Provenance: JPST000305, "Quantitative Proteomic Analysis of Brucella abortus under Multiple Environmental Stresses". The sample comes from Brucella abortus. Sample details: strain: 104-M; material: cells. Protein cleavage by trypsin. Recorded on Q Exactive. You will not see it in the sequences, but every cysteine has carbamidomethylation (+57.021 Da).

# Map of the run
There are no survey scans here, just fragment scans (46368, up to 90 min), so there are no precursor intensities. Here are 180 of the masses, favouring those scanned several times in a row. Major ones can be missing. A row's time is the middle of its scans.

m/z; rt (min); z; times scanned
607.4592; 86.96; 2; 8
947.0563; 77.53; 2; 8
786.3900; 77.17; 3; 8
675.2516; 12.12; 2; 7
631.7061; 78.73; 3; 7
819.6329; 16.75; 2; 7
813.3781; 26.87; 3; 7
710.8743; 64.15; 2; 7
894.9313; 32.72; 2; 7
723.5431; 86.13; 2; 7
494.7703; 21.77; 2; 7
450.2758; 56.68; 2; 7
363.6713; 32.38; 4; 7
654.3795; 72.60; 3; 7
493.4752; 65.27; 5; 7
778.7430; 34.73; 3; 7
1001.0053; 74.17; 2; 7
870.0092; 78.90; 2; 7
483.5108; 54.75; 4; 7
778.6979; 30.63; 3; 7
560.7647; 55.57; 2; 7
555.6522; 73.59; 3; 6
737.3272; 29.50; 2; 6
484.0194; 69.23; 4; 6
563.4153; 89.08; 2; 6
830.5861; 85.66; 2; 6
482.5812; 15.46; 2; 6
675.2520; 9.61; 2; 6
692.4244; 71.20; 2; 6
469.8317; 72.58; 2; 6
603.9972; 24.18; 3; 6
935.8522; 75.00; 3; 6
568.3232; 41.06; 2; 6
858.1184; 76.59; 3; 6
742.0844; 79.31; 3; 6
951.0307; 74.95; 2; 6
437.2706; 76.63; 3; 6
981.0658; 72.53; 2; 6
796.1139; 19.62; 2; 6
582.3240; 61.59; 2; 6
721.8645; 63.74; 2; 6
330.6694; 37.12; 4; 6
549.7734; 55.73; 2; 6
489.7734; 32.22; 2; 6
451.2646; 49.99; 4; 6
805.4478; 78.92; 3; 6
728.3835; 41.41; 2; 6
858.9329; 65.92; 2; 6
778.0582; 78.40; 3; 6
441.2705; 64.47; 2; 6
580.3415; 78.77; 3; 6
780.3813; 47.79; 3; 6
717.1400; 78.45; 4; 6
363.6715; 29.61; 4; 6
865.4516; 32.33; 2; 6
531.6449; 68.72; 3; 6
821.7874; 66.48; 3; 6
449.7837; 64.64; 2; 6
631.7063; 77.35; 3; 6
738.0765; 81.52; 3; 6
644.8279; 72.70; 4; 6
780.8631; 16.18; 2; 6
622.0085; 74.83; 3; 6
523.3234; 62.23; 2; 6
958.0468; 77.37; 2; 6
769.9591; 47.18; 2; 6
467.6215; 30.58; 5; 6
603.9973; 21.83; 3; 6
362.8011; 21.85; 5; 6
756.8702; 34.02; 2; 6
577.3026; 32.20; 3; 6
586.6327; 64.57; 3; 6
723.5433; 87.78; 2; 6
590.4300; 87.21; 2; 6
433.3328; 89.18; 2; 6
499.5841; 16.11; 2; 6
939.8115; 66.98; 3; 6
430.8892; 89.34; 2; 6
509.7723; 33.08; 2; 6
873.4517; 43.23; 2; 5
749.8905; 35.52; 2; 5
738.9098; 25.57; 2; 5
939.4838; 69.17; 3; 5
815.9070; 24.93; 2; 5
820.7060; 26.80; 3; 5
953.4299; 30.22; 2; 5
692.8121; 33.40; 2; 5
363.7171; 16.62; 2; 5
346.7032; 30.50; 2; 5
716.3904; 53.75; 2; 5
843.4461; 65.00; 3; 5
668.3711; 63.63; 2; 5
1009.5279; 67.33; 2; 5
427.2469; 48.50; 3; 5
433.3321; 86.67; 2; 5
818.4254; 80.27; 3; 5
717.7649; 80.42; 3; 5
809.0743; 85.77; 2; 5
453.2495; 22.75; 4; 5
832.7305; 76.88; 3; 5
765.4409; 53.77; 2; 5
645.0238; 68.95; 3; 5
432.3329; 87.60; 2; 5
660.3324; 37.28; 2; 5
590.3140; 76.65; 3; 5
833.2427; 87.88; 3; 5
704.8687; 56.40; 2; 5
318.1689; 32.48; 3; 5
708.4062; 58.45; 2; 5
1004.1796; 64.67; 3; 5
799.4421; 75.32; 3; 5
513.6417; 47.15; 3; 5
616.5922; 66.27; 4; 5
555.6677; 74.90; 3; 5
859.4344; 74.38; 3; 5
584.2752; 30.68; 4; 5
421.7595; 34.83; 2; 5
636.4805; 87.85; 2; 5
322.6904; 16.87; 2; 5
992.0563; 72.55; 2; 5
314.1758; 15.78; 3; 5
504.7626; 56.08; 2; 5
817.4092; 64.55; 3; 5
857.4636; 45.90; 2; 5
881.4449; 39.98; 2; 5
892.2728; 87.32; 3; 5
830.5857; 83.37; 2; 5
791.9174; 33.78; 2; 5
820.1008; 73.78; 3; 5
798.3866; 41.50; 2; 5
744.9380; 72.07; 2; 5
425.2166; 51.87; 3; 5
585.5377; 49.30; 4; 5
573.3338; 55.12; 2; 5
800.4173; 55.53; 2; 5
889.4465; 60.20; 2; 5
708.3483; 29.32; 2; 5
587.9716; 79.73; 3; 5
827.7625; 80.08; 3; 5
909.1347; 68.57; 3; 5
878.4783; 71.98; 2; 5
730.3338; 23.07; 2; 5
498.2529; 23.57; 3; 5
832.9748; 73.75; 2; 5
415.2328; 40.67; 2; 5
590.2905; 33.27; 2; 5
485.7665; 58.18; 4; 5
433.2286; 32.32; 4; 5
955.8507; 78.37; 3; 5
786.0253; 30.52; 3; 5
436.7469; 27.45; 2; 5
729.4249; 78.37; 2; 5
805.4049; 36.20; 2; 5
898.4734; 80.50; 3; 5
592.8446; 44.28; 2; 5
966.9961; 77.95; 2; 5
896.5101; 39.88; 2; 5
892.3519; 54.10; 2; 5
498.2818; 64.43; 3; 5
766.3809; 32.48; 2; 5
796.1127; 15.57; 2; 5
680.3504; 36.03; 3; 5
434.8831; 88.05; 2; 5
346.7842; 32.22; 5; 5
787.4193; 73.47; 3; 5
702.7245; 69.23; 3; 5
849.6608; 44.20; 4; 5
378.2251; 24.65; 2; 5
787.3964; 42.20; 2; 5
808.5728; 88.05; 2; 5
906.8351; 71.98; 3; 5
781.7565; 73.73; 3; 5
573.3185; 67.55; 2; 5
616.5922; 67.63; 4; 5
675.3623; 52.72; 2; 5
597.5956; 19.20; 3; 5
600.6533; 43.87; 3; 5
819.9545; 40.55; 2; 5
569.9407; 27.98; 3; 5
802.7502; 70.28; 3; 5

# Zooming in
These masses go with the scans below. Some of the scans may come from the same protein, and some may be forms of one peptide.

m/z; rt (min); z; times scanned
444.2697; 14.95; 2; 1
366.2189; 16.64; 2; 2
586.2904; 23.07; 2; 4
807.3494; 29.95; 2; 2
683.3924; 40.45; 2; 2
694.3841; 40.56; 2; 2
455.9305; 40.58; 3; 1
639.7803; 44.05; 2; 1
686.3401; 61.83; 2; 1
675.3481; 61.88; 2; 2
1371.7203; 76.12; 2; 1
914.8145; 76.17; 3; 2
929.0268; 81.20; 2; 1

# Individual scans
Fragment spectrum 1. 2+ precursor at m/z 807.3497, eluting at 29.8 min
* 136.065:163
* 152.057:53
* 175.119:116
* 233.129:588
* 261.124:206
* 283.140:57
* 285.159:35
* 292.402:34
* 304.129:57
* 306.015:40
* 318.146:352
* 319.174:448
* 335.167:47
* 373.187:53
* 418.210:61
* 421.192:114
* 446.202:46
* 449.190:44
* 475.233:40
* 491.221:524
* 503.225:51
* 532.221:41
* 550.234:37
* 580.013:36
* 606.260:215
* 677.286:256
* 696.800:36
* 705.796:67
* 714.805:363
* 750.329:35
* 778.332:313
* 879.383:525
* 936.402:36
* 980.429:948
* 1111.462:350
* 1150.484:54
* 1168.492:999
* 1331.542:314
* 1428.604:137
Match: GGAPYGMTTTADGDGSR (confident, 99%)
From: NAD(P)H dehydrogenase (quinone) (BruAb1_1054, Q57D82)
Annotated peaks:
  175.119 y1
  233.129 internal PY-CO
  261.124 internal PY
  283.140 b4
  318.146 internal PYG
  319.174 y3
  418.210 a5
  446.202 b5
  475.233 a6
  491.221 y5
  503.225 b6
  550.234 internal PYGMT
  677.286 y7
  705.796 y14-H2O++
  714.805 y14++
  750.329 y15++
  778.332 y8
  879.383 y9
  980.429 y10
  1111.462 y11
  1150.484 y12-H2O
  1168.492 y12
  1331.542 y13
  1428.604 y14

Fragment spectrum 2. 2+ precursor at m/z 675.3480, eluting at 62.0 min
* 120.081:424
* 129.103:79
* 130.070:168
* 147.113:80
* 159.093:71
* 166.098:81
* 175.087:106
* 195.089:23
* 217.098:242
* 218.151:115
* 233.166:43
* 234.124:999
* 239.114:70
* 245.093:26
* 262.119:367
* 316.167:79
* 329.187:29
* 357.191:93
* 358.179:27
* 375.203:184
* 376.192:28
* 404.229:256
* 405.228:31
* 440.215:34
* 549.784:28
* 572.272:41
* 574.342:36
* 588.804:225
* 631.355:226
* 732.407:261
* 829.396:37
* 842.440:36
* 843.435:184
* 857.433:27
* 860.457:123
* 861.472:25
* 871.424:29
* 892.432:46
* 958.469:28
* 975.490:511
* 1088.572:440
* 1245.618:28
Match: NFLDQTGGLWAK (confident, 99%)
From: NAD(P)H dehydrogenase (quinone) (BruAb1_1054, Q57D82)
Annotated peaks:
  120.081 imm F
  129.103 y1-H2O
  147.113 y1
  159.093 imm W
  218.151 y2
  234.124 a2
  245.093 b2-NH3
  262.119 b2
  357.191 b3-H2O
  358.179 b3-NH3
  375.203 b3
  404.229 y3
  574.342 y5
  631.355 y6
  732.407 y7
  842.440 y8-H2O
  843.435 y8-NH3
  860.457 y8
  958.469 y9-NH3
  975.490 y9
  1088.572 y10

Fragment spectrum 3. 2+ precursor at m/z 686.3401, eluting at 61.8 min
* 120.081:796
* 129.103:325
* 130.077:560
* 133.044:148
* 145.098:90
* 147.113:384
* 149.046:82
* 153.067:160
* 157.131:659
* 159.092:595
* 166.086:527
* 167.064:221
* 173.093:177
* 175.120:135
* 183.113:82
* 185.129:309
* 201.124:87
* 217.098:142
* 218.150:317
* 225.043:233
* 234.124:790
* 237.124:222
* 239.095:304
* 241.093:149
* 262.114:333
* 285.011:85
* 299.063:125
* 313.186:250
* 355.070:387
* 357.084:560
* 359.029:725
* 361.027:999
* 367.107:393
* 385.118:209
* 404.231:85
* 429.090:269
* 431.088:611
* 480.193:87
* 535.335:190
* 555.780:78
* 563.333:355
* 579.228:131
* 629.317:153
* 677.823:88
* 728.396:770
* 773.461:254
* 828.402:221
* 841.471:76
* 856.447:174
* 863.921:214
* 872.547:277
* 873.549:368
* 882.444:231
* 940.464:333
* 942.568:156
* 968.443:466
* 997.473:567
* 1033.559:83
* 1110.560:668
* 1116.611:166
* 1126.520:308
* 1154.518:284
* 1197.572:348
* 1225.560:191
Compared with scan 2, this peptide measures about 21.98 Da heavier. Recurring here: scan 2's b2, y1, y2 and y3. Shifted by that mass: that scan's y9 to 997.473, y10 to 1110.560.
Match: NFLDQTGGLWAK with a sodium ion in place of a proton (+21.982 Da); the site is not settled (fairly confident, 90%)
From: NAD(P)H dehydrogenase (quinone) (BruAb1_1054, Q57D82)
Annotated peaks:
  120.081 imm F
  129.103 y1-H2O
  147.113 y1
  159.092 imm W
  201.124 y2-NH3
  218.150 y2
  234.124 a2
  262.114 b2
  404.231 y3
  555.780 y10++
  629.317 y11++
  677.823 precursor-NH3++
  968.443 b9
  997.473 y9
  1110.560 y10
  1154.518 b10
  1197.572 a11
  1225.560 b11

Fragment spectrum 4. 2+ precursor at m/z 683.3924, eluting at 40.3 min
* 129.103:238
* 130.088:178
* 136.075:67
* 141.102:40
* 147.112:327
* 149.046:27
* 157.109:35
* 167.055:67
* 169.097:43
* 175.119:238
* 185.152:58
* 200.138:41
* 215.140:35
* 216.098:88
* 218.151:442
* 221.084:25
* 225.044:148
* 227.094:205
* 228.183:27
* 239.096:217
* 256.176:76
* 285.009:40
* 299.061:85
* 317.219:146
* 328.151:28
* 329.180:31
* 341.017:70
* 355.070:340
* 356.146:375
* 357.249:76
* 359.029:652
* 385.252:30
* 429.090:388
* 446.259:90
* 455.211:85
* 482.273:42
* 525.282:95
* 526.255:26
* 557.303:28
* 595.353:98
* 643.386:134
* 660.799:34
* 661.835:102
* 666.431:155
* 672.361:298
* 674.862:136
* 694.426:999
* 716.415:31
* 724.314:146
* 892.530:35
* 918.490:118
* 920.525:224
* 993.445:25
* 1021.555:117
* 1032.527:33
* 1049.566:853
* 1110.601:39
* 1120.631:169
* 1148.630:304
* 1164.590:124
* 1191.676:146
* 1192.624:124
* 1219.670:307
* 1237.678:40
Match: RVPELVPEEVAK (confident, 99%)
From: NAD(P)H dehydrogenase (quinone) (BruAb1_1054, Q57D82)
Annotated peaks:
  129.103 y1-H2O
  130.088 y1-NH3
  147.112 y1
  200.138 y2-H2O
  218.151 y2
  228.183 a2
  256.176 b2
  317.219 y3
  356.146 internal PEE
  446.259 y4
  455.211 internal VPEE
  482.273 b4
  525.282 b9++
  526.255 internal PEEVA
  557.303 y5-H2O
  595.353 b5
  666.431 a6
  672.361 y6
  694.426 b6
  892.530 a8
  920.525 b8
  1032.527 b9-NH3
  1049.566 b9
  1110.601 y10
  1120.631 a10
  1148.630 b10
  1191.676 y11-H2O
  1192.624 y11-NH3
  1219.670 b11

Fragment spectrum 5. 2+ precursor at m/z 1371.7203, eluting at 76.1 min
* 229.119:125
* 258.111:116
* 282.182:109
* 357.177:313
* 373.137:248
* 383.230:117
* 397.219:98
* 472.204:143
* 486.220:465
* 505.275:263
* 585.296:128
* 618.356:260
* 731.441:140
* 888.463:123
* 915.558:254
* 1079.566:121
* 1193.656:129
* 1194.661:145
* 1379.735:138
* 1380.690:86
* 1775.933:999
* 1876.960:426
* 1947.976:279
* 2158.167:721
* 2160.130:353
Match: IDQEVPIATPGELADYDAIIIGTATR (confident, 99%)
From: NAD(P)H dehydrogenase (quinone) (BruAb1_1054, Q57D82)
Annotated peaks:
  229.119 b2
  258.111 internal QE
  282.182 internal PIA
  357.177 b3
  373.137 internal DQE
  383.230 internal PIAT
  472.204 internal DQEV
  486.220 b4
  505.275 y5
  585.296 b5
  618.356 y6
  731.441 y7
  888.463 y17++
  915.558 y9
  1079.566 y21++
  1193.656 y11
  1194.661 y11 isotope
  1379.735 y13
  1775.933 y17
  1876.960 y18
  1947.976 y19
  2158.167 y21

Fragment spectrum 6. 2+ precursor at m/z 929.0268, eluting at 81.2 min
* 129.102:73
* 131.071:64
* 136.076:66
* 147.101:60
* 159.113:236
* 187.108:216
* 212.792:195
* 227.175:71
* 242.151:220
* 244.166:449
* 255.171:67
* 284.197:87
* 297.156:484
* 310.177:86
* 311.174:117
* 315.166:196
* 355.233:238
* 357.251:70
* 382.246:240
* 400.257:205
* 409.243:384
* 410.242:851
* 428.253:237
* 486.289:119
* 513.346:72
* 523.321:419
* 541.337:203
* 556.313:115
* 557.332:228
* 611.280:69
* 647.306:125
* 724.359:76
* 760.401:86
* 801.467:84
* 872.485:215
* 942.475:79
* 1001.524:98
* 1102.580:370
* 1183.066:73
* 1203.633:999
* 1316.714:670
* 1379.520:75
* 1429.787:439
Match: MGSEIFRPALLERIPK (leaning, 80%)
From: Uncharacterized protein (BruAb1_0956, Q57DG6), if the peptide is right
Annotated peaks:
  129.102 y1-H2O
  244.166 y2
  357.251 y3
  513.346 y4
  1102.580 b10

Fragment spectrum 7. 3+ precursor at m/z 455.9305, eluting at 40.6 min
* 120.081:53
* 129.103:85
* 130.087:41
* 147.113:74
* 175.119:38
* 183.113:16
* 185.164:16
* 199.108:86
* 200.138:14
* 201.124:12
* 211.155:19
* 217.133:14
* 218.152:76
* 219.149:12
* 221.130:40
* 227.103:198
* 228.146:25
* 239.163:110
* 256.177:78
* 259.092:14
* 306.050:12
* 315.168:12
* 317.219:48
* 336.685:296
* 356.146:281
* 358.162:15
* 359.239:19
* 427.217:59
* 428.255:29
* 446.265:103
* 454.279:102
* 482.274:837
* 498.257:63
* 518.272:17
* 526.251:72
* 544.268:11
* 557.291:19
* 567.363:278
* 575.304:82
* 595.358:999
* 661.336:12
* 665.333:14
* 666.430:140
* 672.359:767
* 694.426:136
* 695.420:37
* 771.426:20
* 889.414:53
The same neutral mass as scan 4, in a different charge state and at about the same time. Shared peaks include scan 4's b4, b5, b6, y1, y2, y3, y4 and y6.
Match: RVPELVPEEVAK (confident, 99%)
From: NAD(P)H dehydrogenase (quinone) (BruAb1_1054, Q57D82)
Annotated peaks:
  129.103 y1-H2O
  130.087 y1-NH3
  147.113 y1
  199.108 internal PE-CO
  200.138 y2-H2O
  201.124 y2-NH3
  218.152 y2
  227.103 internal PE
  256.177 b2
  259.092 internal EE
  317.219 y3
  336.685 y6++
  356.146 internal PEE
  358.162 internal EEV
  428.255 y4-H2O
  446.265 y4
  454.279 a4
  482.274 b4
  526.251 internal PEEVA
  557.291 y5-H2O
  567.363 a5
  575.304 y5
  595.358 b5
  666.430 a6
  672.359 y6
  694.426 b6
  771.426 y7

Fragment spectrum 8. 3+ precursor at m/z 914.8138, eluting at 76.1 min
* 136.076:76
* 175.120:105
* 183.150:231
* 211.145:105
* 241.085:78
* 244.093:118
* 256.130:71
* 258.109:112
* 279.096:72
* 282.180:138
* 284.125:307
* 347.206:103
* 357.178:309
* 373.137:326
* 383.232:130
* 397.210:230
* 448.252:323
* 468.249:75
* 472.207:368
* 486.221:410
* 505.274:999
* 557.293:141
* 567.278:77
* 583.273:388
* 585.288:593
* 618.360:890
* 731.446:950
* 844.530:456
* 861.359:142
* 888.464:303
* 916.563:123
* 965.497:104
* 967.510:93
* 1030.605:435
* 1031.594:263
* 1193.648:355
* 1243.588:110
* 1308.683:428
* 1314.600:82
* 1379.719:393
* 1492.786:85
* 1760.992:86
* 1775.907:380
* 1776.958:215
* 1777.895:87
The same neutral mass as scan 5, at another charge and at about the same time. Shared peaks include that scan's b5, y5, y6, y7, y11, y13, y17 and y17++.
Match: IDQEVPIATPGELADYDAIIIGTATR (confident, 99%)
From: NAD(P)H dehydrogenase (quinone) (BruAb1_1054, Q57D82)
Annotated peaks:
  136.076 imm Y
  175.120 y1
  183.150 internal PI-CO
  211.145 internal PI
  244.093 internal DQ
  256.130 internal TPG
  258.109 internal QE
  279.096 internal DY
  282.180 internal PIA
  284.125 internal PGE
  347.206 y3
  357.178 b3
  373.137 internal DQE
  383.232 internal PIAT
  397.210 internal PGEL
  448.252 y4
  468.249 internal PGELA
  472.207 internal DQEV
  486.221 b4
  505.274 y5
  557.293 a5
  567.278 b5-H2O
  583.273 internal PGELAD
  585.288 b5
  618.360 y6
  731.446 y7
  844.530 y8
  888.464 y17++
  965.497 y19-H2O++
  967.510 b9
  1193.648 y11
  1308.683 y12
  1379.719 y13
  1775.907 y17

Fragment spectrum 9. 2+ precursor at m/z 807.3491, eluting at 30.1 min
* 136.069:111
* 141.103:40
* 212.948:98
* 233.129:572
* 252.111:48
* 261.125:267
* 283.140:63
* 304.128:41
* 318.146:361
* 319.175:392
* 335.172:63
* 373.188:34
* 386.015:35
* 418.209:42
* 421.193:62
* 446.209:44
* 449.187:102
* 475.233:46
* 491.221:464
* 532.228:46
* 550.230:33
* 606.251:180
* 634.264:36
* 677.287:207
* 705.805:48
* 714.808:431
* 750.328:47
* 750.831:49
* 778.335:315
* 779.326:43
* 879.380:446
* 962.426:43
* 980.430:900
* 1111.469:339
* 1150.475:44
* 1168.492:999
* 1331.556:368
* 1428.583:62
Same precursor as scan 1 and at about the same time. Recurring here: scan 1's y8, y9, y10, y11, y12, y13, y14++ and y15++.
Match: GGAPYGMTTTADGDGSR (confident, 99%)
From: NAD(P)H dehydrogenase (quinone) (BruAb1_1054, Q57D82)
Annotated peaks:
  233.129 internal PY-CO
  261.125 internal PY
  283.140 b4
  318.146 internal PYG
  319.175 y3
  418.209 a5
  446.209 b5
  449.187 internal PYGM
  491.221 y5
  606.251 y6
  634.264 b7
  677.287 y7
  705.805 y14-H2O++
  714.808 y14++
  750.328 y15++
  750.831 y15++ isotope
  778.335 y8
  879.380 y9
  962.426 y10-H2O
  980.430 y10
  1111.469 y11
  1150.475 y12-H2O
  1168.492 y12
  1331.556 y13

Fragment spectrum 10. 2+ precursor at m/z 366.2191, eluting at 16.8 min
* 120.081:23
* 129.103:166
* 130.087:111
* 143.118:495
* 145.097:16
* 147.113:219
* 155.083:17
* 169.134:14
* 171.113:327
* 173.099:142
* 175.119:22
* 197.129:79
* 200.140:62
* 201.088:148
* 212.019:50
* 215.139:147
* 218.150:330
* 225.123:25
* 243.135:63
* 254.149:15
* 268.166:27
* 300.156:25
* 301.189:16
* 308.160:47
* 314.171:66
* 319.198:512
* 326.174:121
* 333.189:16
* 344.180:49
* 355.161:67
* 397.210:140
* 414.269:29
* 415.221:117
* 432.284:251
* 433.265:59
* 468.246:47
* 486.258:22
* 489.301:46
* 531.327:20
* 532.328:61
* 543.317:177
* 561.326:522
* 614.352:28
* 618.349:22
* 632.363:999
Match: VAEITAK (fairly confident, 95%) or VAELTAK (doubtful, 5%)
From: NAD(P)H dehydrogenase (quinone) (BruAb1_1054, Q57D82)
Annotated peaks for the leading candidate:
  129.103 y1-H2O
  130.087 y1-NH3
  143.118 a2
  147.113 y1
  171.113 b2
  197.129 internal IT-H2O
  200.140 y2-H2O
  201.088 internal AE
  215.139 internal IT
  218.150 y2
  225.123 internal EI-H2O
  243.135 internal EI
  300.156 b3
  301.189 y3-H2O
  314.171 internal AEI
  319.198 y3
  326.174 internal EIT-H2O
  344.180 internal EIT
  414.269 y4-H2O
  415.221 internal AEIT
  432.284 y4
  543.317 y5-H2O
  561.326 y5
  614.352 y6-H2O
  632.363 y6

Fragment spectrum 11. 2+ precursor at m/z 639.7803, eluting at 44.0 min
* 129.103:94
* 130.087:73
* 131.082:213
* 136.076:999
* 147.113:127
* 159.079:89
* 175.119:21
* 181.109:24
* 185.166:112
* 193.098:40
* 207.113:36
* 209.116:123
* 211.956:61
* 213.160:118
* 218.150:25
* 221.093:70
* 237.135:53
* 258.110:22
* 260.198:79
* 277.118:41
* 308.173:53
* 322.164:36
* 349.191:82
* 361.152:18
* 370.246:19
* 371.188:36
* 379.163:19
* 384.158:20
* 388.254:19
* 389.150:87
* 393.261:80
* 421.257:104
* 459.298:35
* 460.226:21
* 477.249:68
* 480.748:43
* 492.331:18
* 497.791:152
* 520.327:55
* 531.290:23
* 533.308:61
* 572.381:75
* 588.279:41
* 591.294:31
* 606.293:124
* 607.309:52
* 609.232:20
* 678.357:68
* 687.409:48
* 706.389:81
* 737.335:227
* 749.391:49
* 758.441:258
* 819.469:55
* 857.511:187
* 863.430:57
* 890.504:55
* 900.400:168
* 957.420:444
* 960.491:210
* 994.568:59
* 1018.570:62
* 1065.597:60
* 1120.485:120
Match: SAYGYMEQMAK (confident, 99%)
From: NAD(P)H dehydrogenase (quinone) (BruAb1_1054, Q57D82)
Annotated peaks:
  129.103 y1-H2O
  130.087 y1-NH3
  131.082 a2
  136.076 imm Y
  147.113 y1
  159.079 b2
  193.098 internal YG-CO
  218.150 y2
  221.093 internal YG
  258.110 internal EQ
  349.191 y3
  361.152 b4-H2O
  379.163 b4
  384.158 internal YGY
  389.150 internal MEQ
  460.226 y4-NH3
  477.249 y4
  588.279 y5-H2O
  606.293 y5
  737.335 y6
  900.400 y7
  957.420 y8
  1120.485 y9

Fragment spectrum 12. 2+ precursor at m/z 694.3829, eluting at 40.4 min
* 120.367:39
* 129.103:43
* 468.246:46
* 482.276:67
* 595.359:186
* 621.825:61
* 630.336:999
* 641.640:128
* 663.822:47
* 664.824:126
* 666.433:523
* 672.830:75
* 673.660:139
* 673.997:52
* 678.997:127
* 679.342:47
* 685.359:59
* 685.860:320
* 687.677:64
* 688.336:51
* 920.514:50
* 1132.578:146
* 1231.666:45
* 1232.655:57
Match: RVPELVPEEVAK with a sodium ion in place of a proton (+21.982 Da); the site is not settled (tentative, 40%)
From: NAD(P)H dehydrogenase (quinone) (BruAb1_1054, Q57D82), if the peptide is right
Annotated peaks:
  129.103 y1-H2O
  468.246 y4
  482.276 b4
  595.359 b5
  685.860 precursor-NH3++
  920.514 b8
  1132.578 y10
  1231.666 y11

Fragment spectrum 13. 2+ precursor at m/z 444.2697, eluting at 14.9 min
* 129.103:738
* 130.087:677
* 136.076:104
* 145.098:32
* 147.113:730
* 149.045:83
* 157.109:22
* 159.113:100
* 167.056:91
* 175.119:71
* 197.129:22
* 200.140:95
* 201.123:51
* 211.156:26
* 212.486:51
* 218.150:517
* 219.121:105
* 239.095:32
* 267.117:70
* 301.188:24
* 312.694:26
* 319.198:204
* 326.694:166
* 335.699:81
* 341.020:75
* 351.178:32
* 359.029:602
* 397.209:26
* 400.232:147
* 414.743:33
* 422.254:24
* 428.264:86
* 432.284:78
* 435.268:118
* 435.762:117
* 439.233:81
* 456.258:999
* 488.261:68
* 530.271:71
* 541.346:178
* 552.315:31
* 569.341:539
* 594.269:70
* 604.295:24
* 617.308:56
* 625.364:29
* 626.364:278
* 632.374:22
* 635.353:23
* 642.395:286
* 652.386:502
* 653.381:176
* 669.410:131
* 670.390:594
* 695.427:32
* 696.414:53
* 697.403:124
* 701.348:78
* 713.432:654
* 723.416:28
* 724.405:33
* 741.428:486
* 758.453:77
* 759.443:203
Compared with scan 10, the neutral mass is about 156.10 Da heavier. Recurring here: scan 10's y1, y2, y3 and y4. Moved by the same mass: that scan's b3 to 456.258 (b4 here).
Match: RVAEITAK (confident, 99%)
From: NAD(P)H dehydrogenase (quinone) (BruAb1_1054, Q57D82)
Annotated peaks:
  129.103 y1-H2O
  130.087 y1-NH3
  147.113 y1
  200.140 y2-H2O
  201.123 y2-NH3
  218.150 y2
  301.188 y3-H2O
  319.198 y3
  326.694 b6-H2O++
  335.699 b6++
  428.264 a4
  432.284 y4
  435.268 precursor-H2O++
  435.762 precursor-NH3++
  439.233 b4-NH3
  456.258 b4
  541.346 a5
  552.315 b5-NH3
  569.341 b5
  642.395 a6
  652.386 b6-H2O
  670.390 b6
  713.432 a7
  723.416 b7-H2O
  724.405 b7-NH3
  741.428 b7

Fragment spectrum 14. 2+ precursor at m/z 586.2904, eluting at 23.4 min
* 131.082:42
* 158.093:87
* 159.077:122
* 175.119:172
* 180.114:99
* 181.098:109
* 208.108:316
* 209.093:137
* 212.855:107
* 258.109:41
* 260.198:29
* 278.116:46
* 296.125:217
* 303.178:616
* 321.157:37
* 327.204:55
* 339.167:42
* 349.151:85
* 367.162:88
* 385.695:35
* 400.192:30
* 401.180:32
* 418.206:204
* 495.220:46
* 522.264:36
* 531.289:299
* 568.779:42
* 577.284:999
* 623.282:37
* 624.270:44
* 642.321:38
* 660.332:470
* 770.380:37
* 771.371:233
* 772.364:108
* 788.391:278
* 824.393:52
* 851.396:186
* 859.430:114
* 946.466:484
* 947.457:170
Match: QPSAQELDGAR (confident, 99%)
From: NAD(P)H dehydrogenase (quinone) (BruAb1_1054, Q57D82)
Annotated peaks:
  131.082 internal SA-CO
  158.093 y1-NH3
  159.077 internal SA
  175.119 y1
  208.108 b2-H2O
  209.093 b2-NH3
  258.109 internal QE
  296.125 b3-NH3
  303.178 y3
  367.162 b4-NH3
  385.695 y7-H2O++
  400.192 y4-H2O
  401.180 y4-NH3
  418.206 y4
  495.220 b5-NH3
  522.264 y10++
  531.289 y5
  577.284 precursor-H2O++
  623.282 b6-H2O
  624.270 b6-NH3
  642.321 y6-H2O
  660.332 y6
  770.380 y7-H2O
  771.371 y7-NH3
  788.391 y7
  851.396 b8-H2O
  859.430 y8
  946.466 y9

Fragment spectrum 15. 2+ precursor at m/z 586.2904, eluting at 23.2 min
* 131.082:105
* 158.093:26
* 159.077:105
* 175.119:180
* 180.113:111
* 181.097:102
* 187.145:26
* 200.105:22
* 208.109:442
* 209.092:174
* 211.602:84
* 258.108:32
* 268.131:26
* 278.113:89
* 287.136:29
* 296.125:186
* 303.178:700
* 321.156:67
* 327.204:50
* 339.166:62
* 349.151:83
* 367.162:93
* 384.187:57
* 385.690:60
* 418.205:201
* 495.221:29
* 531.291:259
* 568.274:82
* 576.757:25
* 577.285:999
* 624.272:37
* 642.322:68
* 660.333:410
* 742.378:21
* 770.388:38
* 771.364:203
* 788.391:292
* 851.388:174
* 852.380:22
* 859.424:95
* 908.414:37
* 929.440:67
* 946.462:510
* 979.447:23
The same precursor as scan 14 and at about the same time. The peaks in common include scan 14's y1, y3, y4, y5, y6, y7, y8 and y9.
Match: QPSAQELDGAR (confident, 99%)
From: NAD(P)H dehydrogenase (quinone) (BruAb1_1054, Q57D82)
Annotated peaks:
  131.082 internal SA-CO
  158.093 y1-NH3
  159.077 internal SA
  175.119 y1
  200.105 internal AQ
  208.109 b2-H2O
  209.092 b2-NH3
  258.108 internal QE
  287.136 internal SAQ
  296.125 b3-NH3
  303.178 y3
  367.162 b4-NH3
  384.187 b4
  385.690 y7-H2O++
  418.205 y4
  495.221 b5-NH3
  531.291 y5
  577.285 precursor-H2O++
  642.322 y6-H2O
  660.333 y6
  770.388 y7-H2O
  771.364 y7-NH3
  788.391 y7
  851.388 b8-H2O
  852.380 b8-NH3
  859.424 y8
  908.414 b9-H2O
  929.440 y9-NH3
  946.462 y9
  979.447 b10-H2O

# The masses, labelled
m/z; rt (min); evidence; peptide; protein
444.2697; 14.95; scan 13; RVAEITAK; BruAb1_1054
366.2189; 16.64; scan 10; VAEITAK; BruAb1_1054
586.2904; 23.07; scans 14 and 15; QPSAQELDGAR; BruAb1_1054
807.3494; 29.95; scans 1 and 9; GGAPYGMTTTADGDGSR; BruAb1_1054
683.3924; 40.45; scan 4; RVPELVPEEVAK; BruAb1_1054
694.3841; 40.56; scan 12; RVPELVPEEVAK and a sodium ion in place of a proton (+21.982 Da), position not fixed by the fragments (only a guess); BruAb1_1054, if the peptide is right
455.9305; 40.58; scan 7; RVPELVPEEVAK; BruAb1_1054
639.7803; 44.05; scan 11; SAYGYMEQMAK; BruAb1_1054
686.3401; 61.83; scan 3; NFLDQTGGLWAK with a sodium ion in place of a proton (+21.982 Da); the site is not settled; BruAb1_1054
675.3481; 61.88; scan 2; NFLDQTGGLWAK; BruAb1_1054
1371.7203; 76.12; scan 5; IDQEVPIATPGELADYDAIIIGTATR; BruAb1_1054
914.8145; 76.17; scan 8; IDQEVPIATPGELADYDAIIIGTATR; BruAb1_1054
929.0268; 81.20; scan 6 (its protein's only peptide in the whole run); MGSEIFRPALLERIPK (uncertain); Uncharacterized protein (Q57DG6), if the peptide is right (rests on one peptide)

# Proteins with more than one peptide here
- Scans 1, 2, 3, 4, 5, 7, 8, 9, 10, 11, 13, 14 and 15: 8 peptides of NAD(P)H dehydrogenase (quinone) (BruAb1_1054, Q57D82). These scans cover residues 10-20, 37-48, 54-79, 89-100, 157-184 and 189-196 of its 199 residues. Scan 12 may belong here too.